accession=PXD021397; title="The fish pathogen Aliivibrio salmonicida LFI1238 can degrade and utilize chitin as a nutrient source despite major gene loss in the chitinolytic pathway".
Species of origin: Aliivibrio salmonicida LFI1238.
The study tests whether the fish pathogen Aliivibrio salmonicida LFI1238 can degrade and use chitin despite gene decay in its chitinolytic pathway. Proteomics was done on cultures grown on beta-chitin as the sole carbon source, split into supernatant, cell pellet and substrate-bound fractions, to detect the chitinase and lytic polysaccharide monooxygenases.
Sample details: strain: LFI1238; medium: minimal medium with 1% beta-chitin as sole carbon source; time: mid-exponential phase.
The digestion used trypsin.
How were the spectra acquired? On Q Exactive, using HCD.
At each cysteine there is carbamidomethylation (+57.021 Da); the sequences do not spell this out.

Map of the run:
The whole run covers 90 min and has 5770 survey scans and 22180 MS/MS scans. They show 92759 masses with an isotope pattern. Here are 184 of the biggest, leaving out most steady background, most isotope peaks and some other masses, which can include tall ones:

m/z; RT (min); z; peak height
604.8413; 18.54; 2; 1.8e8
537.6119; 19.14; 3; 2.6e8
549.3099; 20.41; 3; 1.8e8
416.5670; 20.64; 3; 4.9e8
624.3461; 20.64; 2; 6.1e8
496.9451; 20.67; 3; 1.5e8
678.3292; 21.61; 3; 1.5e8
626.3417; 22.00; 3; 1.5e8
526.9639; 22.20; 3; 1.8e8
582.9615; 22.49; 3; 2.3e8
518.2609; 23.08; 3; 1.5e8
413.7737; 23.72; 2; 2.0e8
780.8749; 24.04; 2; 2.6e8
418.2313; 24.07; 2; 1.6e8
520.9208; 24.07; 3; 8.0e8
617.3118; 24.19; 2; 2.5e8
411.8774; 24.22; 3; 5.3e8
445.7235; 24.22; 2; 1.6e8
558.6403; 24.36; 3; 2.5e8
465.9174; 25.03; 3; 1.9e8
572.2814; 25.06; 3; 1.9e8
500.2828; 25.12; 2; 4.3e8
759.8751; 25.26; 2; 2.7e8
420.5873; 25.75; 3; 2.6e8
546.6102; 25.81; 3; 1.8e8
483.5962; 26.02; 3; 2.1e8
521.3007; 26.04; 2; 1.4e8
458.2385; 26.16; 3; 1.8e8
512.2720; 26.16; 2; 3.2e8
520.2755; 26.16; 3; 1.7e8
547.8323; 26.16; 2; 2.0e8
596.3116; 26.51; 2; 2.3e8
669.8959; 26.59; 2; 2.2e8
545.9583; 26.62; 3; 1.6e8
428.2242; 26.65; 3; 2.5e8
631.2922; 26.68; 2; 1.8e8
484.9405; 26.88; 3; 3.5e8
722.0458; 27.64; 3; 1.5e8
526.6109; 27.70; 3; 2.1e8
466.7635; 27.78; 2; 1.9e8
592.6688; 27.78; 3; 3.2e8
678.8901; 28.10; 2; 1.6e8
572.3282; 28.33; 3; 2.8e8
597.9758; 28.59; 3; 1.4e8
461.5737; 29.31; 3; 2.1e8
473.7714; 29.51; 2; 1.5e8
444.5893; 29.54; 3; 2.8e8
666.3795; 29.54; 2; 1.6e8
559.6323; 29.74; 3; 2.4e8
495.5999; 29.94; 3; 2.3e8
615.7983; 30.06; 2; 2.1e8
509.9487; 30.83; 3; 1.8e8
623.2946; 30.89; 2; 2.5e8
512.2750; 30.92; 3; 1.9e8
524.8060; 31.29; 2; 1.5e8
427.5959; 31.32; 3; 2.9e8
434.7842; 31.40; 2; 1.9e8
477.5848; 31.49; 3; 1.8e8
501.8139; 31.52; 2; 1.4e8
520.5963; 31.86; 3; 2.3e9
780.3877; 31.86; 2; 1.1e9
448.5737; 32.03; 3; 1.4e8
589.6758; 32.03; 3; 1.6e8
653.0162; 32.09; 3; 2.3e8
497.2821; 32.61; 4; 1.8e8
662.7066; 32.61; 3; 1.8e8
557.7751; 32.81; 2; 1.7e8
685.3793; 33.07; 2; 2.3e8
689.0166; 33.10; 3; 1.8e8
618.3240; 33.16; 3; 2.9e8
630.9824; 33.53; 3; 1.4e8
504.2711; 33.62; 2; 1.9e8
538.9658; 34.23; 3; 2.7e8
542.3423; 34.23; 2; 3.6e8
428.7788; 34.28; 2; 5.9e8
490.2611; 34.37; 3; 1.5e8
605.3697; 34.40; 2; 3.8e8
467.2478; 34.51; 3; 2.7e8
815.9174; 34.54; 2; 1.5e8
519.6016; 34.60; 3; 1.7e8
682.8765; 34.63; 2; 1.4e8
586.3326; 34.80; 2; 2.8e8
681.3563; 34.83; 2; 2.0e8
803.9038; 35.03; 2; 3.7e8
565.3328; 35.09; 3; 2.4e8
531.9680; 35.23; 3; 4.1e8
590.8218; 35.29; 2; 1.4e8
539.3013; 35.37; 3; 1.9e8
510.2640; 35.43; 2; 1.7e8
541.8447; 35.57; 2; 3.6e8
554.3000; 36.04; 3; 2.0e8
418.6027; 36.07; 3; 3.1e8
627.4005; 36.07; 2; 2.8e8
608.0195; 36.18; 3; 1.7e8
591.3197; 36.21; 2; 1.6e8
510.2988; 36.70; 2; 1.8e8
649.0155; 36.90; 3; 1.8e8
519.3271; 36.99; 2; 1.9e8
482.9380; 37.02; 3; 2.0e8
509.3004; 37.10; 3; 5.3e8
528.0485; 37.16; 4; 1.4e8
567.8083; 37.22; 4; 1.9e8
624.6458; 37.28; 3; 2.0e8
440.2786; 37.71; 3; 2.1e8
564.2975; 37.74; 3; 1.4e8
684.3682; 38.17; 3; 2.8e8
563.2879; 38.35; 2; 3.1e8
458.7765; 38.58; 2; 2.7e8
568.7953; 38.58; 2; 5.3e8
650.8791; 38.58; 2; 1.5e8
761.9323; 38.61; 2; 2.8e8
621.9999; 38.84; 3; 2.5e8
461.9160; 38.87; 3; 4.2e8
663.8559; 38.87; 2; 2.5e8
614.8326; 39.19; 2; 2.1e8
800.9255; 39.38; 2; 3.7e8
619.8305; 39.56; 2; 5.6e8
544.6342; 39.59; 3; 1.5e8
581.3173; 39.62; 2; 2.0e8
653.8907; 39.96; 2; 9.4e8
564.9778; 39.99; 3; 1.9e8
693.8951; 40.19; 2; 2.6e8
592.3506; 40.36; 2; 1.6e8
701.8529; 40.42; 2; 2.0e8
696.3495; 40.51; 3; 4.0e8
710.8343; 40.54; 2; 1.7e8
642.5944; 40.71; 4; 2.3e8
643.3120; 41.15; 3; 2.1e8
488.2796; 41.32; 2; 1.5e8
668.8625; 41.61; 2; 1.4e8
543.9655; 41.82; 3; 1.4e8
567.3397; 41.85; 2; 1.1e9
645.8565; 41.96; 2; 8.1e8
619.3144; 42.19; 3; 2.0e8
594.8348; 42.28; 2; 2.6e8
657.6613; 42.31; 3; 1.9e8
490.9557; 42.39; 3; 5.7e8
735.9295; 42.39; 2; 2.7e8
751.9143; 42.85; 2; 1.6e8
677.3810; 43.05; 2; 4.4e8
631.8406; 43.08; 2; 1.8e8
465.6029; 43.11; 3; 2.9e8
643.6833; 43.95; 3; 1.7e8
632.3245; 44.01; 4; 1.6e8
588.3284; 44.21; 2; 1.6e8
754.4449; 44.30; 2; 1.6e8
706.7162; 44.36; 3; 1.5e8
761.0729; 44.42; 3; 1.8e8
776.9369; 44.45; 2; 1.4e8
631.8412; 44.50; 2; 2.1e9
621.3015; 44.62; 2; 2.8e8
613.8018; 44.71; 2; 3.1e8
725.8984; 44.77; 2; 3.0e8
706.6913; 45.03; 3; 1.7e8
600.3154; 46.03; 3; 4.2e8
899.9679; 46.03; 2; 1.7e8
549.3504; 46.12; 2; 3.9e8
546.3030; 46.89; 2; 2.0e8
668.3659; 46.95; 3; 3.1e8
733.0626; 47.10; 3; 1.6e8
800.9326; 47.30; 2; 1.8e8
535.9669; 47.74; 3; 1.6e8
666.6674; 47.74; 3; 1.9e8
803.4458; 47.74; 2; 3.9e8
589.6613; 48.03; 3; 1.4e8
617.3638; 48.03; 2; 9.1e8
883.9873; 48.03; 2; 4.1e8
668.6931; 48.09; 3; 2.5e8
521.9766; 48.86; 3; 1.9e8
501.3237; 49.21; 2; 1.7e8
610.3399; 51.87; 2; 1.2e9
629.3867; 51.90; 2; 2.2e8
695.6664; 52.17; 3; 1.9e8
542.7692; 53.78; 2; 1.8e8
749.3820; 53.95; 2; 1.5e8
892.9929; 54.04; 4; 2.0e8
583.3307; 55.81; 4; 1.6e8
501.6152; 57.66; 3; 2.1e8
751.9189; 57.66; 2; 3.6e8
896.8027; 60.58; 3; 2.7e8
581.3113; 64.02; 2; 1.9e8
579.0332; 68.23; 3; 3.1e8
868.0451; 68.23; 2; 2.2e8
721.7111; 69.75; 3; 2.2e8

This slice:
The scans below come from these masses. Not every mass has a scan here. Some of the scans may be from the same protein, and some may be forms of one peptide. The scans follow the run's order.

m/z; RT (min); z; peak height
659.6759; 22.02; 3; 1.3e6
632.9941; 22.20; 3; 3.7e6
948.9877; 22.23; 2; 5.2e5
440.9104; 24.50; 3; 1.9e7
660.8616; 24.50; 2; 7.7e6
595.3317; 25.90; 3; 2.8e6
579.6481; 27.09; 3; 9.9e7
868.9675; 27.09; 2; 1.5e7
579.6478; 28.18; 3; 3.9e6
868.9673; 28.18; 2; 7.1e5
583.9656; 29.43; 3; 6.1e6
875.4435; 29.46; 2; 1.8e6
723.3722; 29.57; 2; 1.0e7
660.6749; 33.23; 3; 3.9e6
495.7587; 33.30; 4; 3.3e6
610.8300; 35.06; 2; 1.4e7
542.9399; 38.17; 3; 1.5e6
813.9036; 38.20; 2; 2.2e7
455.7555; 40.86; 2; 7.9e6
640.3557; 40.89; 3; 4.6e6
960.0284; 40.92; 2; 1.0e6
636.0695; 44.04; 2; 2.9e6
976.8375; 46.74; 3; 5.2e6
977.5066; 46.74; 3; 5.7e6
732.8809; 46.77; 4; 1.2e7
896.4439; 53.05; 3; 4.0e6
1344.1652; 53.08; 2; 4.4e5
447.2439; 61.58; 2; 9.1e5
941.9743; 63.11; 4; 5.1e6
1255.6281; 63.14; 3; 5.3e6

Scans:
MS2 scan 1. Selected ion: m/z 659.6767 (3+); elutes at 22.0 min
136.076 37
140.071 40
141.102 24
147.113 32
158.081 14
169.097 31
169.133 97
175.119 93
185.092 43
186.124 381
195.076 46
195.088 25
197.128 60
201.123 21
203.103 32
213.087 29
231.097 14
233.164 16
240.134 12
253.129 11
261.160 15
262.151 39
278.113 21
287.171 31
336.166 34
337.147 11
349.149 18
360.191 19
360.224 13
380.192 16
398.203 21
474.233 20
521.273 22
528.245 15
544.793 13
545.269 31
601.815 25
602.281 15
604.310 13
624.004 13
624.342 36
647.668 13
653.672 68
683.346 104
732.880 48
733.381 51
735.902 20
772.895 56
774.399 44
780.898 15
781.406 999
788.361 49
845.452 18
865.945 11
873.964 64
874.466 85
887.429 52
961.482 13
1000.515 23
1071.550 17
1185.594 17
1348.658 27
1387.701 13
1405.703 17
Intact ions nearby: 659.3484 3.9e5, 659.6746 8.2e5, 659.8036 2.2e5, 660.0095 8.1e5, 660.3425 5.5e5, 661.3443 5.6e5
Peaks accounted for: {"y1 +R": 175.12, "y8 2+": 544.79, "y9 2+ +N": 601.82, "y10 2+ +Y": 683.35, "y11 2+ +V": 732.88, "y12 2+ +P": 781.41, "y13 2+ +K": 845.45, "y14 2+ +G": 873.96, "b2 +ET": 231.10, "y4-NH3": 602.28, "y5-NH3": 788.36, "y6-NH3": 887.43, "y7-NH3": 1000.52, "y8-NH3": 1071.55, "y9-NH3": 1185.59, "y10-NH3": 1348.66, "y12-NH3 2+": 772.90, "b2-H2O": 213.09, "b4-H2O": 398.20, "a2": 203.10, "prec-H2O 3+": 653.67, "int(PV-CO)": 169.13, "int(GK)": 186.12, "int(PV)": 197.13, "int(YN)": 278.11, "int(TGK)": 287.17, "int(YNA)": 349.15, "int(PVY)": 360.19, "int(PVYN)": 474.23, "int(PVYNA)": 545.27, "immonium Y": 136.08, "y11 2+ 13C": 733.38, "y14 2+ 13C": 874.47}
Proposed sequence: ETGKPVYNAIVWQCRR, probability 99%

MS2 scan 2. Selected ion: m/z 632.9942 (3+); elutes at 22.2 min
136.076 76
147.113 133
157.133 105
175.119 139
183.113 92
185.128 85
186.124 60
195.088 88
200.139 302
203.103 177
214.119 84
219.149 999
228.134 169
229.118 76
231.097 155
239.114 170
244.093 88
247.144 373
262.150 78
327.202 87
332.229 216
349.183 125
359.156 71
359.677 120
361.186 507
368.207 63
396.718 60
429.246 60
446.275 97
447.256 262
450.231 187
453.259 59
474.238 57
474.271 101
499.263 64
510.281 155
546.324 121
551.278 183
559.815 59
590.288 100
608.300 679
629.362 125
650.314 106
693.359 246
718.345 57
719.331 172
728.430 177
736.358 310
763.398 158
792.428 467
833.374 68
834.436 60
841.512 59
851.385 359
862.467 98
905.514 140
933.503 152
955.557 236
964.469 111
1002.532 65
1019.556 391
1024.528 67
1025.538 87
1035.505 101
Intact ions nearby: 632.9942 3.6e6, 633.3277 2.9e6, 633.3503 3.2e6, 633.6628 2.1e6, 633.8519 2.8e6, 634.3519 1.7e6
Peaks accounted for: {"y1 +R": 175.12, "y2 +S": 262.15, "y3 +S": 349.18, "y4 +T": 450.23, "y5 +T": 551.28, "y6 +G": 608.30, "y7 +Q": 736.36, "y8 +D": 851.39, "y9 +L": 964.47, "y10 +A": 1035.51, "b2 +TE": 231.10, "b3 +Q": 359.16, "b5 +KY": 650.31, "b6 +I": 763.40, "b7 +V": 862.47, "b8 +A": 933.50, "y6-H2O": 590.29, "y7-H2O": 718.35, "y7-NH3": 719.33, "y7-H2O 2+": 359.68, "y8-H2O": 833.37, "a2": 203.10, "immonium Y": 136.08}
Proposed sequence: TEQKYIVALDQGTTSSR, probability 99%
Likely also present: FVNIVM(ox)VDGKK (2+, m/z 633.35): y1 147.11, b2 247.14, y3 332.23, b3 361.19, y4 447.26, b4 474.27, y5 546.32, y6 693.36, y7 792.43, y8 905.51, y9 1019.56

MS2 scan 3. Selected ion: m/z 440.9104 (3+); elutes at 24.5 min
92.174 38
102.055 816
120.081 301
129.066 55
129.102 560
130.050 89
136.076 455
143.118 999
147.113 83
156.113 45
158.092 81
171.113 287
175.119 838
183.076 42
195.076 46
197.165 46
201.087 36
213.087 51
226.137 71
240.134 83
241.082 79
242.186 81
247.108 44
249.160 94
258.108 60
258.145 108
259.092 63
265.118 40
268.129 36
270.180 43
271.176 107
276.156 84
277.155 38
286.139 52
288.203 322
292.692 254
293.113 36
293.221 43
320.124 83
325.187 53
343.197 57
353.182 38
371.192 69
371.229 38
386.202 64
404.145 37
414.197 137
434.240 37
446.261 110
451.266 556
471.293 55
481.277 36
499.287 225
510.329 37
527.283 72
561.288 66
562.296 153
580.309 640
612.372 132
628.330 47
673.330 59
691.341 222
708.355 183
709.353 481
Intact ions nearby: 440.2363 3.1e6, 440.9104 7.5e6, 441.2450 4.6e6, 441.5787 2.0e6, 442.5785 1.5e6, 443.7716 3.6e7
Peaks accounted for: {"y1 +R": 175.12, "y2 +I": 288.20, "y3 +Y": 451.27, "y3 2+": 226.14, "y4 +E": 580.31, "y5 +E": 709.35, "b2 +LK": 242.19, "b3 +E": 371.23, "b5 +AG": 499.29, "b6 +L": 612.37, "y1-NH3": 158.09, "y2-NH3": 271.18, "y3-NH3": 434.24, "y4-H2O": 562.30, "y5-H2O": 691.34, "b5-H2O": 481.28, "a5": 471.29, "int(AG)": 129.07, "int(GL-CO)": 143.12, "int(GL)": 171.11, "int(EA-H2O)": 183.08, "int(EA)": 201.09, "int(KE-H2O)": 240.13, "int(EE-H2O)": 241.08, "int(YI-CO)": 249.16, "int(EAG)": 258.11, "int(KE)": 258.15, "int(EE)": 259.09, "int(EY-CO)": 265.12, "int(YI)": 277.16, "int(EY)": 293.11, "int(EAGL)": 371.19, "int(KEAG)": 386.20, "immonium E": 102.06, "immonium Y": 136.08}
Proposed sequence: LKEAGLEEYIR, probability 98%

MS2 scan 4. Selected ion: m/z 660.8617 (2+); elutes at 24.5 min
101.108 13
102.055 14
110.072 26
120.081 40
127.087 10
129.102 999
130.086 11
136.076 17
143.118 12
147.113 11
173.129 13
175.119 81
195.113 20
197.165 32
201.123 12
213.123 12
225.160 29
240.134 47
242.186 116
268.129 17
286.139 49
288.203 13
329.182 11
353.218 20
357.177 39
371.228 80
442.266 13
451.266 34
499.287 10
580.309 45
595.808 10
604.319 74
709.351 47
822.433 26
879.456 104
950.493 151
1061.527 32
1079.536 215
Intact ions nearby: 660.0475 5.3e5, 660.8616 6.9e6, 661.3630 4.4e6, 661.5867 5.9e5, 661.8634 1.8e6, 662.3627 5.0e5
Same neutral mass as scan 3, in a different charge state and at about the same time. Shared peaks include that scan's b2, b3, b5, y1, y2, y3, y4 and y5.
Peaks accounted for: {"y1 +R": 175.12, "y2 +I": 288.20, "y3 +Y": 451.27, "y4 +E": 580.31, "y5 +E": 709.35, "y6 +L": 822.43, "y7 +G": 879.46, "y8 +A": 950.49, "y9 +E": 1079.54, "y10 2+ +K": 604.32, "b2 +LK": 242.19, "b3 +E": 371.23, "b4 +A": 442.27, "b5 +G": 499.29, "y9-H2O": 1061.53, "y10-NH3 2+": 595.81, "b2-NH3": 225.16, "b3-H2O": 353.22, "int(KEA)": 329.18, "immonium K": 101.11, "immonium E": 102.06, "immonium Y": 136.08}
Proposed sequence: LKEAGLEEYIR, probability 99%

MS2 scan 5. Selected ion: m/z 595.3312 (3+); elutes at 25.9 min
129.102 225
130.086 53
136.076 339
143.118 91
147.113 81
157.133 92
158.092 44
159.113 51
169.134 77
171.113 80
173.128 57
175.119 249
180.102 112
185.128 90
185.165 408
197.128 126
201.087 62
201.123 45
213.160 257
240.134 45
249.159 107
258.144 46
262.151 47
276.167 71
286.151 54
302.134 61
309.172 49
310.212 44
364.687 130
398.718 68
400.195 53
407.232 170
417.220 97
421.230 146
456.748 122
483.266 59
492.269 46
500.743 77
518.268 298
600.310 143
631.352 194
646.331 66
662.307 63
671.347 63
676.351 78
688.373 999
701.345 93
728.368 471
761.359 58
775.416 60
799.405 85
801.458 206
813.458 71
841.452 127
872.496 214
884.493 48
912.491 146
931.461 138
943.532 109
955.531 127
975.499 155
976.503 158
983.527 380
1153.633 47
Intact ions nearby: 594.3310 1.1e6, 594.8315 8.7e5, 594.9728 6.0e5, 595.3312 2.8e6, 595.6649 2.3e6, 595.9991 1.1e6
Peaks accounted for: {"y1 +R": 175.12, "y3 +NQ": 417.22, "y4 +T": 518.27, "y5 +I": 631.35, "y6 +G": 688.37, "y7 +I": 801.46, "y8 +A": 872.50, "y9 +A": 943.53, "b6": 600.31, "b7 +Q": 728.37, "b7 2+": 364.69, "b8 +I": 841.45, "b8 2+": 421.23, "b9 +A": 912.49, "b9 2+": 456.75, "b10 +A": 983.53, "b10 2+": 492.27, "b12 +IG": 1153.63, "y1-NH3": 158.09, "y2-NH3": 286.15, "y3-NH3": 400.20, "y6-NH3": 671.35, "b10-H2O 2+": 483.27, "a8": 813.46, "a9": 884.49, "a10": 955.53, "int(GI-CO)": 143.12, "int(IA-CO)": 157.13, "int(GI)": 171.11, "int(IA)": 185.13}
Proposed sequence: AGIRSDQIAAIGITNQR, probability 99%

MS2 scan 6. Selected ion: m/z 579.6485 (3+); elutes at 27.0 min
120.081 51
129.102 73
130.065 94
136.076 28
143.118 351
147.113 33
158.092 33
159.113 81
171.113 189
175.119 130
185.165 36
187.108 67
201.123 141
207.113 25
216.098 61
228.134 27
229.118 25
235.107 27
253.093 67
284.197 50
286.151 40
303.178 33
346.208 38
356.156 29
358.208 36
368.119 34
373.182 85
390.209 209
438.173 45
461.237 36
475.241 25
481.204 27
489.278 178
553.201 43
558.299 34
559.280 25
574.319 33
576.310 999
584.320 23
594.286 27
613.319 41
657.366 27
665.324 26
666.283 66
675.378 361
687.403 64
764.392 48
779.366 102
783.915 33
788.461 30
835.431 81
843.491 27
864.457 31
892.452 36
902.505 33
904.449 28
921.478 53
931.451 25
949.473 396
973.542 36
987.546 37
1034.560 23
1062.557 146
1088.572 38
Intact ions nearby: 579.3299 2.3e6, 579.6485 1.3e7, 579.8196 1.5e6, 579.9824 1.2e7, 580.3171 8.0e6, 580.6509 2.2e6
Peaks accounted for: {"y1 +R": 175.12, "y2 +Q": 303.18, "y3 +S": 390.21, "y4 +V": 489.28, "y5 +S": 576.31, "y6 +V": 675.38, "y7 +I": 788.46, "y8 +N": 902.51, "y9 +A": 973.54, "y10 +D": 1088.57, "y11 2+ +H": 613.32, "y14 2+ +ILD": 783.92, "b2 +AV": 171.11, "b3 +I": 284.20, "b7": 764.39, "b8 +A": 835.43, "b9 +N": 949.47, "b9 2+": 475.24, "b10 +I": 1062.56, "y1-NH3": 158.09, "y2-NH3": 286.15, "y3-NH3": 373.18, "y5-H2O": 558.30, "y5-NH3": 559.28, "y6-H2O": 657.37, "a2": 143.12, "a9": 921.48, "a10": 1034.56, "int(VS-CO)": 159.11, "int(VS)": 187.11, "int(LD-CO)": 201.12, "int(SQ)": 216.10, "int(NI)": 228.13, "int(LD)": 229.12, "int(DH)": 253.09, "int(DHD)": 368.12, "int(HDAN)": 438.17, "int(LDHD)": 481.20}
Proposed sequence: AVILDHDANIVSVSQR, probability 99%

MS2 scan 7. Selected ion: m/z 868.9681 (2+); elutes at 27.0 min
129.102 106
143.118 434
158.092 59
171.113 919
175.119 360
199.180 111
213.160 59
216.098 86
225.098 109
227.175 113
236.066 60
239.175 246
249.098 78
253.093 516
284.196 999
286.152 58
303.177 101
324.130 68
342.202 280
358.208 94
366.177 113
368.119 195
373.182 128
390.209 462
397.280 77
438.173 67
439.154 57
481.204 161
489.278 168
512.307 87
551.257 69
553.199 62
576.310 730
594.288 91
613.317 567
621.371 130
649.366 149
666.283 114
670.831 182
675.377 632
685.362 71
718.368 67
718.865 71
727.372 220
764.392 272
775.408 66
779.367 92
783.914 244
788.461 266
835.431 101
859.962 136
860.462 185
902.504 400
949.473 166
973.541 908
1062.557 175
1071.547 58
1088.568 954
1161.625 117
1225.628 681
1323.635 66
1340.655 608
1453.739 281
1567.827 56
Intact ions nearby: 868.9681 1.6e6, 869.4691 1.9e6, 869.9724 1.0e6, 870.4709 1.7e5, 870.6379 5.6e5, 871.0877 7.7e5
The same neutral mass as scan 6, at another charge and at about the same time. Shared peaks include scan 6's y5, y6, y7, y8, y9, y10, y11 2+ and y14 2+.
Peaks accounted for: {"y1 +R": 175.12, "y2 +Q": 303.18, "y3 +S": 390.21, "y4 +V": 489.28, "y5 +S": 576.31, "y6 +V": 675.38, "y7 +I": 788.46, "y8 +N": 902.50, "y9 +A": 973.54, "y10 +D": 1088.57, "y11 +H": 1225.63, "y11 2+": 613.32, "y12 +D": 1340.66, "y12 2+": 670.83, "y13 +L": 1453.74, "y13 2+": 727.37, "y14 2+ +I": 783.91, "b2 +AV": 171.11, "b3 +I": 284.20, "b4 +L": 397.28, "b5 +D": 512.31, "b6 +H": 649.37, "b7 +D": 764.39, "b8 +A": 835.43, "b9 +N": 949.47, "b10 +I": 1062.56, "b11 +V": 1161.63, "y1-NH3": 158.09, "y2-NH3": 286.15, "y3-NH3": 373.18, "y10-NH3": 1071.55, "y12-NH3": 1323.64, "y13-H2O 2+": 718.37, "y13-NH3 2+": 718.87, "y14-NH3 2+": 775.41, "a2": 143.12, "a6": 621.37, "prec-H2O 2+": 859.96, "prec-NH3 2+": 860.46, "int(IL-CO)": 199.18, "int(VI)": 213.16, "int(SQ)": 216.10, "int(DH-CO)": 225.10, "int(IL)": 227.18, "int(DH)": 253.09, "int(HDA)": 324.13, "int(ILD)": 342.20, "int(LDH)": 366.18, "int(DHD)": 368.12, "int(HDAN)": 438.17, "int(DHDA)": 439.15, "int(LDHD)": 481.20}
Proposed sequence: AVILDHDANIVSVSQR, probability 99%

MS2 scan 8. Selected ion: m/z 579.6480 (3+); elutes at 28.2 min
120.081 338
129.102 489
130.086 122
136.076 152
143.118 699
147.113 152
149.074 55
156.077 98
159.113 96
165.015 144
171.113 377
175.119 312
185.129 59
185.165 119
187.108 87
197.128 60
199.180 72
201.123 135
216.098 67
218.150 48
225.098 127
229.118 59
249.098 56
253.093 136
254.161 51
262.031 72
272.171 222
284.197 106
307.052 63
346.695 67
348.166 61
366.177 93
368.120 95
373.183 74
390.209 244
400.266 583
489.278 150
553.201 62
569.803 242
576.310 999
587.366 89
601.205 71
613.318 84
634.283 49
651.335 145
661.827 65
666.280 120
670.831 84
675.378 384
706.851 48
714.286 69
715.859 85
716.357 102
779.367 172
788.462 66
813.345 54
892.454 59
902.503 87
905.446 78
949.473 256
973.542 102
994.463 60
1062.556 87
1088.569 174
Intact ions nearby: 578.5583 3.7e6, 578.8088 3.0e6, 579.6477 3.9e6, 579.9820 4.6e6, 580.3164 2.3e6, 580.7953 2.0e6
Same neutral mass as scan 7, in a different charge state. Recurring here: that scan's y5, y6, y7, y8, y9, y10, y11 2+ and y12 2+.
Peaks accounted for: {"y1 +R": 175.12, "y3 +SQ": 390.21, "y4 +V": 489.28, "y5 +S": 576.31, "y6 +V": 675.38, "y7 +I": 788.46, "y8 +N": 902.50, "y9 +A": 973.54, "y10 +D": 1088.57, "y11 2+ +H": 613.32, "y12 2+ +D": 670.83, "b2 +AV": 171.11, "b3 +I": 284.20, "b9": 949.47, "b10 +I": 1062.56, "y3-NH3": 373.18, "y12-H2O 2+": 661.83, "a2": 143.12, "int(VS-CO)": 159.11, "int(VS)": 187.11, "int(LD-CO)": 201.12, "int(SQ)": 216.10, "int(DH-CO)": 225.10, "int(LD)": 229.12, "int(DH)": 253.09, "int(LDH)": 366.18, "int(DHD)": 368.12}
Proposed sequence: AVILDHDANIVSVSQR, probability 99%

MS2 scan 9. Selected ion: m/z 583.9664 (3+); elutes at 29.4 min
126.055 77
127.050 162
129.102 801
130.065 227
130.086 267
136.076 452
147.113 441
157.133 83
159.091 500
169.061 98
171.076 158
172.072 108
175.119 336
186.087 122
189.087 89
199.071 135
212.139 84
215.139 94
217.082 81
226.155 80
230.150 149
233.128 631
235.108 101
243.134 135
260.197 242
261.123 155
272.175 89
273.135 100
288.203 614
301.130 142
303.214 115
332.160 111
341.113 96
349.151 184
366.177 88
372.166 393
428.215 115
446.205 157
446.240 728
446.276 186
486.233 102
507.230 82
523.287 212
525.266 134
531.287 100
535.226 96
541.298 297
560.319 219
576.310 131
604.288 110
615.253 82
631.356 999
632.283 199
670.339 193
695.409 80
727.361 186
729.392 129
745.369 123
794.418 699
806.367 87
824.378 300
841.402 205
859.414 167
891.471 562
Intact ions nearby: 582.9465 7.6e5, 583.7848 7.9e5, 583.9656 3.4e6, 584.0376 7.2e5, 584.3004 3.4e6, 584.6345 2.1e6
Peaks accounted for: {"y1 +K": 147.11, "y2 +I": 260.20, "y3 +W": 446.28, "y4 +N": 560.32, "y5 +A": 631.36, "y6 +Y": 794.42, "y7 +P": 891.47, "y7 2+": 446.24, "b2 +ES": 217.08, "b7": 745.37, "b8 +N": 859.41, "y1-H2O": 129.10, "y1-NH3": 130.09, "b2-H2O": 199.07, "b4-H2O": 428.22, "b5-H2O": 541.30, "b6-H2O": 670.34, "b7-H2O": 727.36, "b8-H2O": 841.40, "a2": 189.09, "int(GN)": 172.07, "int(AN)": 186.09, "int(TK-H2O)": 212.14, "int(LE-CO)": 215.14, "int(TK)": 230.15, "int(PY-CO)": 233.13, "int(YA)": 235.11, "int(LE)": 243.13, "int(PY)": 261.12, "int(NW-CO)": 273.14, "int(NW)": 301.13, "int(PYA)": 332.16, "int(YAN)": 349.15, "int(ANW)": 372.17, "int(NPYA)": 446.21, "int(YANW)": 535.23, "int(PYANW)": 632.28, "immonium Y": 136.08, "immonium W": 159.09}
Proposed sequence: ESTKLEGNPYANWIK, probability 99%

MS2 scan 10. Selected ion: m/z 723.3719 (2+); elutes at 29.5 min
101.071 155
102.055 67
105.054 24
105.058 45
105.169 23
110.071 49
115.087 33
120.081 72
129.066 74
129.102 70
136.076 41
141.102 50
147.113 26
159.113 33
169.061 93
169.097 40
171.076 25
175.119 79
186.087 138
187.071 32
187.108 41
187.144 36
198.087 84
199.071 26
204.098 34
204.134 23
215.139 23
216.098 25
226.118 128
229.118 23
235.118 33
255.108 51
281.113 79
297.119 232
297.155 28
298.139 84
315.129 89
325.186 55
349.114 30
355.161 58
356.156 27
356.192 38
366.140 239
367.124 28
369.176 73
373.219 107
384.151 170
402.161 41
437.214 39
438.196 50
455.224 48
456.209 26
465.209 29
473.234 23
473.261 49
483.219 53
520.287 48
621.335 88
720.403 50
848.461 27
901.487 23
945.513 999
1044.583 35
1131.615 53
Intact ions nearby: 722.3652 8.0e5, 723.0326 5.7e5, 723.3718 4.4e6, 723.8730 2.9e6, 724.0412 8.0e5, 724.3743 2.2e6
Peaks accounted for: {"y1 +R": 175.12, "y3 +PT": 373.22, "y4 +F": 520.29, "y5 +T": 621.34, "y6 +V": 720.40, "y7 +Q": 848.46, "y8 +P": 945.51, "y8 2+": 473.26, "y9 +V": 1044.58, "y10 +S": 1131.62, "b2 +EG": 187.07, "b3 +Q": 315.13, "b4 +S": 402.16, "y3-NH3": 356.19, "b2-H2O": 169.06, "b3-H2O": 297.12, "b4-H2O": 384.15, "b5-H2O": 483.22, "a1": 102.06, "int(SV-CO)": 159.11, "int(SV-H2O)": 169.10, "int(GQ)": 186.09, "int(SV)": 187.11, "int(QS-H2O)": 198.09, "int(QS)": 216.10, "int(PQ)": 226.12, "int(VPQ)": 325.19, "immonium Q": 101.07, "immonium F": 120.08}
Proposed sequence: EGQSVPQVTFPTR, probability 99%

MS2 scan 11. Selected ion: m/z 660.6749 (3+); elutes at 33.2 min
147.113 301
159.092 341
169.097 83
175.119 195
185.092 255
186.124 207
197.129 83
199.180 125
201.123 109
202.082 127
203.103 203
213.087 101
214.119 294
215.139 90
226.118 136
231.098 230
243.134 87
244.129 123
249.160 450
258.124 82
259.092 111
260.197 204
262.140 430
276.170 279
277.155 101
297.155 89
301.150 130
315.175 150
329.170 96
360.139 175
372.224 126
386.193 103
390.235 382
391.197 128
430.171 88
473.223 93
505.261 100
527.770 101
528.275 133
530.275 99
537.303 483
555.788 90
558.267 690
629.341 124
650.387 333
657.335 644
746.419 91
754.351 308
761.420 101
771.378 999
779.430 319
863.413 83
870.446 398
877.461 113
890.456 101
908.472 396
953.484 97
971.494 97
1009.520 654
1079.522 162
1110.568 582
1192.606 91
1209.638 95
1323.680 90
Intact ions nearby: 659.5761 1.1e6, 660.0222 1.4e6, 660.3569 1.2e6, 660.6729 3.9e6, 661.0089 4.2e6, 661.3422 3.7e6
Peaks accounted for: {"y1 +K": 147.11, "y2 +D": 262.14, "y3 +K": 390.24, "y4 +F": 537.30, "y5 +L": 650.39, "y6 +E": 779.43, "y7 +E": 908.47, "y8 +T": 1009.52, "y8 2+": 505.26, "y9 +T": 1110.57, "y9 2+": 555.79, "y10 +V": 1209.64, "y11 +N": 1323.68, "b2 +KG": 186.12, "b3 +D": 301.15, "b5 +AW": 558.27, "b6 +V": 657.34, "b6 2+": 329.17, "b7 +N": 771.38, "b7 2+": 386.19, "b8 +V": 870.45, "b9 +T": 971.49, "y2-H2O": 244.13, "y3-H2O": 372.22, "y6-H2O": 761.42, "y7-H2O": 890.46, "y10-NH3": 1192.61, "b2-NH3": 169.10, "b7-NH3": 754.35, "b9-H2O": 953.48, "b10-H2O 2+": 527.77, "a5": 530.28, "a6": 629.34, "int(TT-H2O)": 185.09, "int(VT)": 201.12, "int(TT)": 203.10, "int(TE-H2O)": 213.09, "int(VN)": 214.12, "int(EL-CO)": 215.14, "int(TE)": 231.10, "int(EL)": 243.13, "int(AW)": 258.12, "int(EE)": 259.09, "int(FK)": 276.17, "int(TEE)": 360.14, "int(FKD)": 391.20, "int(GDAW)": 430.17, "int(TEEL)": 473.22, "immonium W": 159.09, "b10-H2O 2+ 13C": 528.28}
Proposed sequence: KGDAWVNVTTEELFKDK, probability 99%

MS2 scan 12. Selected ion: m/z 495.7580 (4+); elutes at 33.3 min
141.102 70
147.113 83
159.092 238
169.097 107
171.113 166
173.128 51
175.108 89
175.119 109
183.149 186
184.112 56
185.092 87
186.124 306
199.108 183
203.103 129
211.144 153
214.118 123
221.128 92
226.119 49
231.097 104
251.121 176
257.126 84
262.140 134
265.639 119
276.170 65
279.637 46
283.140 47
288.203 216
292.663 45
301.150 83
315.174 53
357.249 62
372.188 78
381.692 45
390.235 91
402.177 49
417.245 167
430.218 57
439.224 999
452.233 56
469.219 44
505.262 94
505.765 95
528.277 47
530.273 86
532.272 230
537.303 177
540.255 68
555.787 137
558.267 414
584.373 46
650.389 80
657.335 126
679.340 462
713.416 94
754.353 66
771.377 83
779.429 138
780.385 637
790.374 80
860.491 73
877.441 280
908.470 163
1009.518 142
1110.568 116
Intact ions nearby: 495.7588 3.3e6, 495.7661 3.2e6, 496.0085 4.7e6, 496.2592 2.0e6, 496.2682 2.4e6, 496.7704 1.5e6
Same neutral mass as scan 11, in a different charge state and at about the same time. The peaks in common include that scan's y4, y5, y6, y7, y8, y8 2+, y9 and y9 2+.
Peaks accounted for: {"y1 +K": 147.11, "y2 +D": 262.14, "y3 +K": 390.24, "y4 +F": 537.30, "y5 +L": 650.39, "y6 +E": 779.43, "y7 +E": 908.47, "y8 +T": 1009.52, "y8 2+": 505.26, "y9 +T": 1110.57, "y9 2+": 555.79, "b2 +KG": 186.12, "b3 +D": 301.15, "b4 +A": 372.19, "b5 +W": 558.27, "b5 2+": 279.64, "b6 +V": 657.34, "b7 +N": 771.38, "b2-NH3": 169.10, "b3-H2O": 283.14, "b5-H2O": 540.26, "b7-NH3": 754.35, "a5": 530.27, "immonium W": 159.09, "y8 2+ 13C": 505.77}
Proposed sequence: KGDAWVNVTTEELFKDK, probability 99%

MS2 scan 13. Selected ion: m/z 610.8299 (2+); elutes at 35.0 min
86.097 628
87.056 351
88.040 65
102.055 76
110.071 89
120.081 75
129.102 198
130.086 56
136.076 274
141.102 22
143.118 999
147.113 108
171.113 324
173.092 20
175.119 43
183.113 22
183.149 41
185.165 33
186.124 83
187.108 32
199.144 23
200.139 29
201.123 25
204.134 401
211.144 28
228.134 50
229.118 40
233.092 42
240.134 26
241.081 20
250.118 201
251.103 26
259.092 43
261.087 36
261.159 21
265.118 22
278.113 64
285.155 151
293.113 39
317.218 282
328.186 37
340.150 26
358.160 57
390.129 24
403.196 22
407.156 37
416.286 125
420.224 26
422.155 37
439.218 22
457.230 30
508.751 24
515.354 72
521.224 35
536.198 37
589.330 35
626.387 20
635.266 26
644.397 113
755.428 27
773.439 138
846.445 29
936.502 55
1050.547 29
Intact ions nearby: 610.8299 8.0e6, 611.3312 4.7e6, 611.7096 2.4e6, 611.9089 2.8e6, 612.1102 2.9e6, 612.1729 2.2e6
Peaks accounted for: {"y1 +K": 147.11, "y2 +G": 204.13, "y3 +L": 317.22, "y4 +V": 416.29, "y5 +V": 515.35, "y6 +E": 644.40, "y7 +E": 773.44, "y8 +Y": 936.50, "y9 +N": 1050.55, "b2 +GL": 171.11, "b3 +N": 285.16, "y1-H2O": 129.10, "y1-NH3": 130.09, "y2-H2O": 186.12, "y2-NH3": 187.11, "y6-H2O": 626.39, "y7-H2O": 755.43, "a2": 143.12, "int(VV)": 199.14, "int(LN-CO)": 200.14, "int(EV-CO)": 201.12, "int(LN)": 228.13, "int(EV)": 229.12, "int(EE-H2O)": 241.08, "int(NY-CO)": 250.12, "int(EE)": 259.09, "int(YE-CO)": 265.12, "int(NY)": 278.11, "int(YE)": 293.11, "int(EVV)": 328.19, "int(EEV-H2O)": 340.15, "int(EEV)": 358.16, "int(NYE)": 407.16, "int(YEE)": 422.16, "int(EEVV)": 457.23, "int(YEEV)": 521.22, "int(NYEE)": 536.20, "immonium L/I": 86.10, "immonium N": 87.06, "immonium E": 102.06, "immonium Y": 136.08}
Proposed sequence: GLNYEEVVLGK, probability 99%

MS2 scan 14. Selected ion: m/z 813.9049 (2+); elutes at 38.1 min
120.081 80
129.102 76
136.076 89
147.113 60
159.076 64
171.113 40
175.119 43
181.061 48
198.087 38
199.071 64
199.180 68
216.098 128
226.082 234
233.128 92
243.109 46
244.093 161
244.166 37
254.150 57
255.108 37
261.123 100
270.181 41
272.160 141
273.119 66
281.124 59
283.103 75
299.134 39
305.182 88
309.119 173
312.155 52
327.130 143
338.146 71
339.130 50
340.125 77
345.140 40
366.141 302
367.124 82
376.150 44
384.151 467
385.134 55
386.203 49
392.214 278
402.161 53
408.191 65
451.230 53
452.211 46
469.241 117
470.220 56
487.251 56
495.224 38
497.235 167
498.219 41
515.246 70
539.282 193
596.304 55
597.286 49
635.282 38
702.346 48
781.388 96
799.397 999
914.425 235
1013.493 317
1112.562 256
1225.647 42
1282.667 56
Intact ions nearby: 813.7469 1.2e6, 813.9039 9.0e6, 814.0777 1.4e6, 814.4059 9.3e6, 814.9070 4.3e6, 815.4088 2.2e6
Peaks accounted for: {"y1 +K": 147.11, "y3 +GT": 305.18, "y4 +S": 392.21, "y5 +F": 539.28, "y6 +Y": 702.35, "y7 +P": 799.40, "y8 +D": 914.43, "y9 +V": 1013.49, "y10 +V": 1112.56, "y11 +L": 1225.65, "y12 +G": 1282.67, "b2 +EN": 244.09, "b3 +T": 345.14, "b4 +G": 402.16, "b5 +L": 515.25, "y1-H2O": 129.10, "y7-H2O": 781.39, "b2-H2O": 226.08, "b3-H2O": 327.13, "b4-H2O": 384.15, "b4-NH3": 385.13, "b5-H2O": 497.24, "b5-NH3": 498.22, "b6-H2O": 596.30, "b6-NH3": 597.29, "a2": 216.10, "a5": 487.25, "int(TG)": 159.08, "int(GL)": 171.11, "int(PY-CO)": 233.13, "int(TGL-H2O)": 254.15, "int(NTG-H2O)": 255.11, "int(PY)": 261.12, "int(GLV)": 270.18, "int(TGL)": 272.16, "int(NTG)": 273.12, "int(VDP)": 312.16, "int(DPY)": 376.15, "int(NTGL)": 386.20, "int(PYF)": 408.19, "int(PYFS)": 495.22, "immonium F": 120.08, "immonium Y": 136.08}
Proposed sequence: ENTGLVVDPYFSGTK, probability 99%

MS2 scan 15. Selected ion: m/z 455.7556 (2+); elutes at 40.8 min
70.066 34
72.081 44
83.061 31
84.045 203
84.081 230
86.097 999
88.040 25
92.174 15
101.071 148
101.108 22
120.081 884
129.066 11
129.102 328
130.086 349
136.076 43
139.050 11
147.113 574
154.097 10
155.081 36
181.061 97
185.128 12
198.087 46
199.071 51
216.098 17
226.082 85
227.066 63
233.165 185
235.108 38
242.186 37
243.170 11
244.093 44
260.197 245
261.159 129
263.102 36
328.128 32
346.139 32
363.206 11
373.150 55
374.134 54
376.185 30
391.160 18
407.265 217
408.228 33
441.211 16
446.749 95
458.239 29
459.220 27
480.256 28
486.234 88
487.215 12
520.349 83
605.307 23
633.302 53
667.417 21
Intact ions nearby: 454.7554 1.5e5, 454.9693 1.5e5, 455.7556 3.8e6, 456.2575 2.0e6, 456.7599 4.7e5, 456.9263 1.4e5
Peaks accounted for: {"y1 +K": 147.11, "y2 +L": 260.20, "y3 +F": 407.27, "y4 +L": 520.35, "y5 +F": 667.42, "b2 +QD": 244.09, "b3 +F": 391.16, "y1-H2O": 129.10, "y1-NH3": 130.09, "y2-H2O": 242.19, "y2-NH3": 243.17, "b2-H2O": 226.08, "b2-NH3": 227.07, "b3-H2O": 373.15, "b3-NH3": 374.13, "b4-H2O": 486.23, "b4-NH3": 487.22, "b5-H2O": 633.30, "a1": 101.07, "a2": 216.10, "prec-H2O 2+": 446.75, "int(FL-CO)": 233.17, "int(DF-CO)": 235.11, "int(FL)": 261.16, "int(DF)": 263.10, "int(DFL)": 376.19, "int(FLF)": 408.23, "immonium Q-NH3": 84.05, "immonium K-NH3": 84.08, "immonium L/I": 86.10, "immonium D": 88.04, "immonium K": 101.11, "immonium F": 120.08}
Proposed sequence: QDFLFLK, probability 99%

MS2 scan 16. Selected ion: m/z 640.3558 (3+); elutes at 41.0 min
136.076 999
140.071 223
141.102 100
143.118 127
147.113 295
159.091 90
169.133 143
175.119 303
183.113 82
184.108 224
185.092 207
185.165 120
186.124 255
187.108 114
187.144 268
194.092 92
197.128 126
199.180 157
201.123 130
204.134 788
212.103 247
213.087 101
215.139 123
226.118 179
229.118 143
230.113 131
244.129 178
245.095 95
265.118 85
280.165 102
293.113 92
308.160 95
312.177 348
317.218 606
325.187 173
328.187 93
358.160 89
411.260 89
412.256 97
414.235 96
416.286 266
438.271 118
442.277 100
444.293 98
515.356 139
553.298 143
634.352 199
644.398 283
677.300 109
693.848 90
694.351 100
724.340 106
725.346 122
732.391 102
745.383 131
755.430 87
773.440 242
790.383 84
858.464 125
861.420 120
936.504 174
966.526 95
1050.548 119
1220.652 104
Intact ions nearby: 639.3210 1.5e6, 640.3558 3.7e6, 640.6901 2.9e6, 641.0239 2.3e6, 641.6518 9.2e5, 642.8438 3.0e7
Against scan 13, the neutral mass is about 698.40 Da heavier. Recurring here: that scan's y2, y3, y4, y5, y6, y7, y8 and y9.
Peaks accounted for: {"y1 +K": 147.11, "y2 +G": 204.13, "y3 +L": 317.22, "y4 +V": 416.29, "y5 +V": 515.36, "y6 +E": 644.40, "y7 +E": 773.44, "y8 +Y": 936.50, "y9 +N": 1050.55, "y11 +GL": 1220.65, "y13 2+ +DK": 732.39, "b2 +QT": 230.11, "b15 2+": 858.46, "y2-H2O": 186.12, "y2-NH3": 187.11, "y7-H2O": 755.43, "b2-H2O": 212.10, "b2-NH3": 213.09, "b3-H2O": 325.19, "b4-H2O": 438.27, "b5-H2O": 553.30, "b9-NH3": 966.53, "b12-H2O 2+": 693.85, "prec-H2O 3+": 634.35, "int(TL-CO)": 187.14, "int(TL-H2O)": 197.13, "int(ID-CO)": 201.12, "int(TL)": 215.14, "int(ID)": 229.12, "int(DK)": 244.13, "int(YE-CO)": 265.12, "int(YE)": 293.11, "int(EVV)": 328.19, "int(EEV)": 358.16, "int(IDKG)": 414.24, "immonium Y": 136.08, "b12-H2O 2+ 13C": 694.35}
Proposed sequence: QTLIDKGLNYEEVVLGK, probability 99%

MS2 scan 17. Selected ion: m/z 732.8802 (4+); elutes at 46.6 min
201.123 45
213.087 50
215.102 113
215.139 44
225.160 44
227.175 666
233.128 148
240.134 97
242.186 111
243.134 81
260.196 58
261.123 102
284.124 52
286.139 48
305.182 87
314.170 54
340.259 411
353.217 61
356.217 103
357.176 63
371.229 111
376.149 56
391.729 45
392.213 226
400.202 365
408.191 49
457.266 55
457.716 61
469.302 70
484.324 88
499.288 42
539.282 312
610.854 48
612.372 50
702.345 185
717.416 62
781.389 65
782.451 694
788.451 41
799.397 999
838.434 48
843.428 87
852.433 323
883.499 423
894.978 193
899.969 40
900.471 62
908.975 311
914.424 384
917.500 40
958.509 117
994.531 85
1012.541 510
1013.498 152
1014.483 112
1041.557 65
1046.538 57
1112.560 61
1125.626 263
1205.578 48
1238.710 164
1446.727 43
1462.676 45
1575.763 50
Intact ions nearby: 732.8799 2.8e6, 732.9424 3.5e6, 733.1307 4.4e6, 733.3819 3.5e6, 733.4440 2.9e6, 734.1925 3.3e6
Compared with scan 14, the neutral mass is about 1301.70 Da heavier. Recurring here: that scan's y3, y4, y5, y6, y7, y8, y9 and y10.
Peaks accounted for: {"y3 +GTK": 305.18, "y4 +S": 392.21, "y5 +F": 539.28, "y6 +Y": 702.35, "y7 +P": 799.40, "y7 2+": 400.20, "y8 +D": 914.42, "y8 2+": 457.72, "y9 +V": 1013.50, "y10 +V": 1112.56, "b2 +LK": 242.19, "b3 +E": 371.23, "b5 +AG": 499.29, "b6 +L": 612.37, "b15 2+": 852.43, "b16 2+ +L": 908.98, "b17 2+ +V": 958.51, "y7-H2O": 781.39, "b2-NH3": 225.16, "b3-H2O": 353.22, "b15-H2O 2+": 843.43, "b16-H2O 2+": 899.97, "int(DP)": 213.09, "int(VD)": 215.10, "int(LE-CO)": 215.14, "int(PY-CO)": 233.13, "int(LE)": 243.13, "int(PY)": 261.12, "int(VVD)": 314.17, "int(DPY)": 376.15, "int(PYF)": 408.19, "b16-H2O 2+ 13C": 900.47}
Proposed sequence: LKEAGLEEYIRENTGLVVDPYFSGTK, probability 99%
Likely also present: LILLETPSNPLVR (2+, m/z 732.94): b2 227.18, b3 340.26, y4 484.32, y7 782.45, y8 883.50, y9 1012.54, y10 1125.63, y11 1238.71

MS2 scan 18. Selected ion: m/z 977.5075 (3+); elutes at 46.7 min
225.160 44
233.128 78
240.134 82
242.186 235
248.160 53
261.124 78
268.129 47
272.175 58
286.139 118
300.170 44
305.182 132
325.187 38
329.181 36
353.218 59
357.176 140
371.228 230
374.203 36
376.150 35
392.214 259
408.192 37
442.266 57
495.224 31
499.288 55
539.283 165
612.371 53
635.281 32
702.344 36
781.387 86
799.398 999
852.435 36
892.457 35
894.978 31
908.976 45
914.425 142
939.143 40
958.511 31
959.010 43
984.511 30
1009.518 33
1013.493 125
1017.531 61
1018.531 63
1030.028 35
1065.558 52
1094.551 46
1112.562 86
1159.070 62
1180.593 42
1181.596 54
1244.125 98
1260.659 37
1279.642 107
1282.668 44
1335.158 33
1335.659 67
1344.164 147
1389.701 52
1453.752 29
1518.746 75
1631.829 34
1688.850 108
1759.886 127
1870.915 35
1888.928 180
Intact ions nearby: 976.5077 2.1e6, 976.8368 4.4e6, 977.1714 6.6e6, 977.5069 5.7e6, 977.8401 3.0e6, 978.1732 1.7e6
Peaks accounted for: {"y2 +TK": 248.16, "y3 +G": 305.18, "y4 +S": 392.21, "y5 +F": 539.28, "y6 +Y": 702.34, "y7 +P": 799.40, "y8 +D": 914.43, "y9 +V": 1013.49, "y10 +V": 1112.56, "y12 +GL": 1282.67, "y18 2+": 1030.03, "y19 2+ +E": 1094.55, "y20 2+ +E": 1159.07, "y22 2+ +GL": 1244.13, "y23 2+ +A": 1279.64, "y24 2+ +E": 1344.16, "y25 3+ +K": 939.14, "b2 +LK": 242.19, "b3 +E": 371.23, "b4 +A": 442.27, "b5 +G": 499.29, "b6 +L": 612.37, "b15 2+": 852.44, "b16 2+ +L": 908.98, "b17 2+ +V": 958.51, "b19 2+ +VD": 1065.56, "y4-H2O": 374.20, "y7-H2O": 781.39, "y24-H2O 2+": 1335.16, "y24-NH3 2+": 1335.66, "b2-NH3": 225.16, "b3-H2O": 353.22, "int(PY-CO)": 233.13, "int(PY)": 261.12, "int(KEA)": 329.18, "int(DPY)": 376.15, "int(PYF)": 408.19, "int(PYFS)": 495.22, "b17 2+ 13C": 959.01}
Proposed sequence: LKEAGLEEYIRENTGLVVDPYFSGTK selected as M+2, probability 99%

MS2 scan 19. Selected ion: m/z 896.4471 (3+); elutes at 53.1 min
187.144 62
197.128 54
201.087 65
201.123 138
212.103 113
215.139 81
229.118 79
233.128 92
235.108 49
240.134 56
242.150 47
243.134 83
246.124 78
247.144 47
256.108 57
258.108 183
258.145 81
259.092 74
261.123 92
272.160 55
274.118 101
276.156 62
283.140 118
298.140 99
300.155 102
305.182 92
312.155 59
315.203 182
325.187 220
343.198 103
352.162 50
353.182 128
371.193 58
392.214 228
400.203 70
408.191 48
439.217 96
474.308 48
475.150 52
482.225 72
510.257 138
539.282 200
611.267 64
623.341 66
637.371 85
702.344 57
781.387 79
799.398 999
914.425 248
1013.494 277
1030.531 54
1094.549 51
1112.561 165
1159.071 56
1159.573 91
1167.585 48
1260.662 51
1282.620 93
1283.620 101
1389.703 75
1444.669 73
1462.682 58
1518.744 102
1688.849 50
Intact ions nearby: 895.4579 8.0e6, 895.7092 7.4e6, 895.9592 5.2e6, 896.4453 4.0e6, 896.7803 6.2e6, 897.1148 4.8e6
Against scan 17, the neutral mass is about 241.17 Da lighter. Recurring here: that scan's y4, y5, y6, y7, y7 2+, y8, y9 and y10. Shifted by that mass: that scan's b5 to 258.11 (b3 here), b6 to 371.19 (b4 here).
Peaks accounted for: {"y3 +GTK": 305.18, "y4 +S": 392.21, "y5 +F": 539.28, "y6 +Y": 702.34, "y7 +P": 799.40, "y7 2+": 400.20, "y8 +D": 914.43, "y9 +V": 1013.49, "y10 +V": 1112.56, "y19 2+": 1094.55, "y20 2+ +E": 1159.07, "b2 +EA": 201.09, "b3 +G": 258.11, "b4 +L": 371.19, "b13": 1462.68, "y7-H2O": 781.39, "b4-H2O": 353.18, "b5-H2O": 482.23, "b6-H2O": 611.27, "b13-H2O": 1444.67, "a4": 343.20, "int(LE-CO)": 215.14, "int(PY-CO)": 233.13, "int(FS)": 235.11, "int(AGL)": 242.15, "int(LE)": 243.13, "int(EE)": 259.09, "int(PY)": 261.12, "int(TGL)": 272.16, "int(GLE)": 300.16, "int(VDP)": 312.16, "int(PYF)": 408.19, "y20 2+ 13C": 1159.57}
Proposed sequence: EAGLEEYIRENTGLVVDPYFSGTK, probability 99%
Likely also present: LSWSALDLTLQQKEFLADHVDAASDTVIAYEK (4+, m/z 895.21): b2 201.12, y2 276.16, y3 439.22, y4 510.26, y5 623.34, y11 1167.59, y12 1282.62, y14 1518.74

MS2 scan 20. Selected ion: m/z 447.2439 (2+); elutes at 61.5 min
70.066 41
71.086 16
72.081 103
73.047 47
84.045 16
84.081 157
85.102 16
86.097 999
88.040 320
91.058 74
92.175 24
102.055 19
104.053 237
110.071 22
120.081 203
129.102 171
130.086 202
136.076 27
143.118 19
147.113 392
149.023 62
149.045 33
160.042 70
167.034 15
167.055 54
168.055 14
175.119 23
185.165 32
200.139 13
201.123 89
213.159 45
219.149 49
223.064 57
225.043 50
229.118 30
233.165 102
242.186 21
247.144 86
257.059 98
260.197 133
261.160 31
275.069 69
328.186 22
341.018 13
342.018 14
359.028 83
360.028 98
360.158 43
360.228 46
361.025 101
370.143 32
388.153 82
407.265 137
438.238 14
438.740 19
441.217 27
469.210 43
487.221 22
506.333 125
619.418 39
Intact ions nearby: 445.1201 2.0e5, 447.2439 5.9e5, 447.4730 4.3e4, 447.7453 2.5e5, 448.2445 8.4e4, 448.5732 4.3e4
Compared with scan 15, this peptide measures about 17.02 Da lighter. Shared peaks include scan 15's y1, y2 and y3.
Peaks accounted for: {"y1 +K": 147.11, "y2 +L": 260.20, "y3 +F": 407.27, "b4": 487.22, "y1-H2O": 129.10, "y1-NH3": 130.09, "y2-H2O": 242.19, "b4-H2O": 469.21, "a1": 84.05, "prec-H2O 2+": 438.24, "int(FL-CO)": 233.17, "int(FL)": 261.16, "immonium K-NH3": 84.08, "immonium L/I": 86.10, "immonium D": 88.04, "immonium F": 120.08}
Proposed sequence: (pyro)-QDFLFLK, probability 85%

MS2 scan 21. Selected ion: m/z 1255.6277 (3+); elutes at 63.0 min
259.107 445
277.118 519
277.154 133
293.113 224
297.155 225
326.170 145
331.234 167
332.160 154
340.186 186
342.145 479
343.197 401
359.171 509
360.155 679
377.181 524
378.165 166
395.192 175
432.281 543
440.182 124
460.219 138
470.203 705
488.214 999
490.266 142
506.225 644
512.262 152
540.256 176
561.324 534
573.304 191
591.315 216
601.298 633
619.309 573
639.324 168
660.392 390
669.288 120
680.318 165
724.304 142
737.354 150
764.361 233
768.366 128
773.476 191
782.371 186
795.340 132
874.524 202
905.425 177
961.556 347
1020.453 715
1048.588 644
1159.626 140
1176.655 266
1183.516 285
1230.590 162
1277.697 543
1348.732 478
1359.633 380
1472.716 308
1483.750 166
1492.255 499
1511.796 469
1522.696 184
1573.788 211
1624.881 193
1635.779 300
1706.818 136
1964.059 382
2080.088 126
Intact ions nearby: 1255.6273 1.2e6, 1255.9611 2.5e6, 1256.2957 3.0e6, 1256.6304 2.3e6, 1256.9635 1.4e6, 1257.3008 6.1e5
Peaks accounted for: {"y3 +LAK": 331.23, "y4 +T": 432.28, "y5 +E": 561.32, "y6 +V": 660.39, "y7 +L": 773.48, "y8 +T": 874.52, "y9 +S": 961.56, "y10 +S": 1048.59, "y11 +Q": 1176.66, "y12 +T": 1277.70, "y13 +A": 1348.73, "y14 +Y": 1511.80, "y15 +I": 1624.88, "y18 +PLE": 1964.06, "y27 2+": 1492.26, "y28 2+ +Y": 1573.79, "b2 +EF": 277.12, "b3 +T": 378.17, "b4 +Q": 506.23, "b5 +I": 619.31, "b6 +Y": 782.37, "y11-NH3": 1159.63, "y27-NH3 2+": 1483.75, "b2-H2O": 259.11, "b3-H2O": 360.16, "b4-H2O": 488.21, "b5-H2O": 601.30, "b6-H2O": 764.36, "a5": 591.32, "int(IY)": 277.15, "int(PQA)": 297.16, "int(DPL)": 326.17, "int(PLE)": 340.19, "int(TQI)": 343.20, "int(FTQ-H2O)": 359.17, "int(FTQ)": 377.18, "int(YPQA)": 460.22, "int(FTQI)": 490.27, "int(PQAGW)": 540.26, "int(PQAGWV)": 639.32}
Proposed sequence: EFTQIYPQAGWVEHDPLEIYATQSSTLVETLAK, probability 99%

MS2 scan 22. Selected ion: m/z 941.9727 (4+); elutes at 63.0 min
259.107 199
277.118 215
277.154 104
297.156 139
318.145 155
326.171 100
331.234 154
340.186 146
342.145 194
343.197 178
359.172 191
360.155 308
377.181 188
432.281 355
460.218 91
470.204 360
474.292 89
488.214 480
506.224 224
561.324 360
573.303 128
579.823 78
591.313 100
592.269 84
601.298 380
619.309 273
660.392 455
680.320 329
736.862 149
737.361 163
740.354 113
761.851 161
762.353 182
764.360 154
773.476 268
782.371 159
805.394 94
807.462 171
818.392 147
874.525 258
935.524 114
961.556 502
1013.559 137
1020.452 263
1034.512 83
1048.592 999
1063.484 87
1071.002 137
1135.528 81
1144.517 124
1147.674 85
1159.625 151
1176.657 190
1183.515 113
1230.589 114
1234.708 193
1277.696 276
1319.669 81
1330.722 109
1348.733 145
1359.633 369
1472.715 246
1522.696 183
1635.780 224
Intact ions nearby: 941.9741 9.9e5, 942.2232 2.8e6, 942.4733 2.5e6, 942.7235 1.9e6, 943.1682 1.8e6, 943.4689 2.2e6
The same neutral mass as scan 21, at another charge and at about the same time. The peaks in common include that scan's y6, y7, y8, y9, y10, y11, y12 and y13.
Peaks accounted for: {"y3 +LAK": 331.23, "y4 +T": 432.28, "y5 +E": 561.32, "y6 +V": 660.39, "y7 +L": 773.48, "y8 +T": 874.53, "y9 +S": 961.56, "y10 +S": 1048.59, "y11 +Q": 1176.66, "y12 +T": 1277.70, "y13 +A": 1348.73, "b2 +EF": 277.12, "b4 +TQ": 506.22, "b5 +I": 619.31, "b6 +Y": 782.37, "b18 2+": 1071.00, "y11-NH3": 1159.63, "y11-H2O 2+": 579.82, "y13-H2O": 1330.72, "b2-H2O": 259.11, "b3-H2O": 360.16, "b4-H2O": 488.21, "b5-H2O": 601.30, "b6-H2O": 764.36, "a5": 591.31, "int(IY)": 277.15, "int(PQA)": 297.16, "int(DPL)": 326.17, "int(PLE)": 340.19, "int(TQI)": 343.20, "int(FTQ-H2O)": 359.17, "int(FTQ)": 377.18, "int(YPQA)": 460.22}
Proposed sequence: EFTQIYPQAGWVEHDPLEIYATQSSTLVETLAK, probability 99%

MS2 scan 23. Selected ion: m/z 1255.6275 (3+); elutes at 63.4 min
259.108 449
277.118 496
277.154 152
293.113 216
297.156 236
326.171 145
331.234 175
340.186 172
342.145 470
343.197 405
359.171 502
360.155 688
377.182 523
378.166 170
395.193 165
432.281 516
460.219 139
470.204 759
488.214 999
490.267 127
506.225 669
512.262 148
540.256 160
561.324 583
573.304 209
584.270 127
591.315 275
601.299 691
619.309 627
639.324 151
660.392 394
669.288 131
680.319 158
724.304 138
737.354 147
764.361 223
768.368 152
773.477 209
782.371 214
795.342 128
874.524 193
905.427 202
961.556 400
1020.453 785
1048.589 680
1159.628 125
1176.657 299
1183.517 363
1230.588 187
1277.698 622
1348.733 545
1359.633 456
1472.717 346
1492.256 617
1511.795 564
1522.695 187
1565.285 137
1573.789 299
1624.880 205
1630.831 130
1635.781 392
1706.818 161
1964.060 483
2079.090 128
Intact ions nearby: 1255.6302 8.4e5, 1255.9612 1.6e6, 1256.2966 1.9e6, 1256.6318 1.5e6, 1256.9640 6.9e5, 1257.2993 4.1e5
The same precursor as scan 21 and at about the same time. The peaks in common include that scan's y11, y12, y13, y14, y15, y18, y27 2+ and y28 2+.
Peaks accounted for: {"y3 +LAK": 331.23, "y4 +T": 432.28, "y5 +E": 561.32, "y6 +V": 660.39, "y7 +L": 773.48, "y8 +T": 874.52, "y9 +S": 961.56, "y10 +S": 1048.59, "y11 +Q": 1176.66, "y12 +T": 1277.70, "y13 +A": 1348.73, "y14 +Y": 1511.80, "y15 +I": 1624.88, "y18 +PLE": 1964.06, "y19 +D": 2079.09, "y27 2+": 1492.26, "y28 2+ +Y": 1573.79, "b2 +EF": 277.12, "b3 +T": 378.17, "b4 +Q": 506.23, "b5 +I": 619.31, "b6 +Y": 782.37, "y11-NH3": 1159.63, "y28-NH3 2+": 1565.29, "b2-H2O": 259.11, "b3-H2O": 360.16, "b4-H2O": 488.21, "b5-H2O": 601.30, "b6-H2O": 764.36, "a5": 591.32, "int(IY)": 277.15, "int(PQA)": 297.16, "int(DPL)": 326.17, "int(PLE)": 340.19, "int(TQI)": 343.20, "int(FTQ-H2O)": 359.17, "int(FTQ)": 377.18, "int(YPQA)": 460.22, "int(FTQI)": 490.27, "int(PQAGW)": 540.26, "int(PQAGWV)": 639.32}
Proposed sequence: EFTQIYPQAGWVEHDPLEIYATQSSTLVETLAK, probability 99%

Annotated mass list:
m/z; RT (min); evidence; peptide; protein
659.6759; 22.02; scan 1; ETGKPVYNAIVWQCRR; glpK
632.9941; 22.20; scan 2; TEQKYIVALDQGTTSSR; glpK
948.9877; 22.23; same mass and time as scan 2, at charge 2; TEQKYIVALDQGTTSSR; glpK
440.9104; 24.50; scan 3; LKEAGLEEYIR; glpK
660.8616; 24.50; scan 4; LKEAGLEEYIR; glpK
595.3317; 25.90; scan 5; AGIRSDQIAAIGITNQR; glpK
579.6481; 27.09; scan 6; AVILDHDANIVSVSQR; glpK
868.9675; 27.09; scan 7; AVILDHDANIVSVSQR; glpK
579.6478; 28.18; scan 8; AVILDHDANIVSVSQR; glpK
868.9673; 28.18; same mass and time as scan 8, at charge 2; AVILDHDANIVSVSQR; glpK
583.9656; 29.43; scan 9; ESTKLEGNPYANWIK; Aminopyrimidine aminohydrolase (B6ERB3)
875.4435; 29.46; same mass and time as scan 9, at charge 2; ESTKLEGNPYANWIK; Aminopyrimidine aminohydrolase (B6ERB3)
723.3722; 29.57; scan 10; EGQSVPQVTFPTR; Hybrid peroxiredoxin (Thioredoxin reductase) (B6EM34)
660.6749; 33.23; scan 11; KGDAWVNVTTEELFKDK; Hybrid peroxiredoxin (Thioredoxin reductase) (B6EM34)
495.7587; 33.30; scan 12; KGDAWVNVTTEELFKDK; Hybrid peroxiredoxin (Thioredoxin reductase) (B6EM34)
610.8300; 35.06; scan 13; GLNYEEVVLGK; Hybrid peroxiredoxin (Thioredoxin reductase) (B6EM34)
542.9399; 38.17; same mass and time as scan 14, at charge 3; ENTGLVVDPYFSGTK; glpK
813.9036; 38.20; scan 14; ENTGLVVDPYFSGTK; glpK
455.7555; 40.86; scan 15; QDFLFLK; Aminopyrimidine aminohydrolase (B6ERB3)
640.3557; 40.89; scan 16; QTLIDKGLNYEEVVLGK; Hybrid peroxiredoxin (Thioredoxin reductase) (B6EM34)
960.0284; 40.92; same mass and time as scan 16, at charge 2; QTLIDKGLNYEEVVLGK; Hybrid peroxiredoxin (Thioredoxin reductase) (B6EM34)
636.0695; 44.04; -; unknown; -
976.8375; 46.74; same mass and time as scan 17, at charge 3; LKEAGLEEYIRENTGLVVDPYFSGTK; glpK
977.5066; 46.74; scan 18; LKEAGLEEYIRENTGLVVDPYFSGTK selected as M+2; glpK
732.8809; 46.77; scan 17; LKEAGLEEYIRENTGLVVDPYFSGTK; glpK
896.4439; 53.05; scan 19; EAGLEEYIRENTGLVVDPYFSGTK; glpK
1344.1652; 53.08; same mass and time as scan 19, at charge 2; EAGLEEYIRENTGLVVDPYFSGTK; glpK
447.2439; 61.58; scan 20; (pyro)-QDFLFLK; Aminopyrimidine aminohydrolase (B6ERB3)
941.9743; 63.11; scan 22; EFTQIYPQAGWVEHDPLEIYATQSSTLVETLAK; glpK
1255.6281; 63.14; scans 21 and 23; EFTQIYPQAGWVEHDPLEIYATQSSTLVETLAK; glpK

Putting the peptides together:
- Scans 1, 2, 3, 4, 5, 6, 7, 8, 14, 17, 18, 19, 21, 22 and 23: 9 peptides of Glycerol kinase (glpK, B6ER09). These scans cover residues 2-84, 93-108 and 116-141 of its 504 residues.
- Scans 9, 15 and 20: 2 peptides of Aminopyrimidine aminohydrolase (VSAL_II0490, B6ERB3). These scans cover residues 42-48 and 149-163 of its 220 residues.
- Scans 10, 11, 12, 13 and 16: 4 peptides of Hybrid peroxiredoxin (Thioredoxin reductase) (VSAL_I2713, B6EM34). These scans cover residues 6-35 and 189-205 of its 242 residues.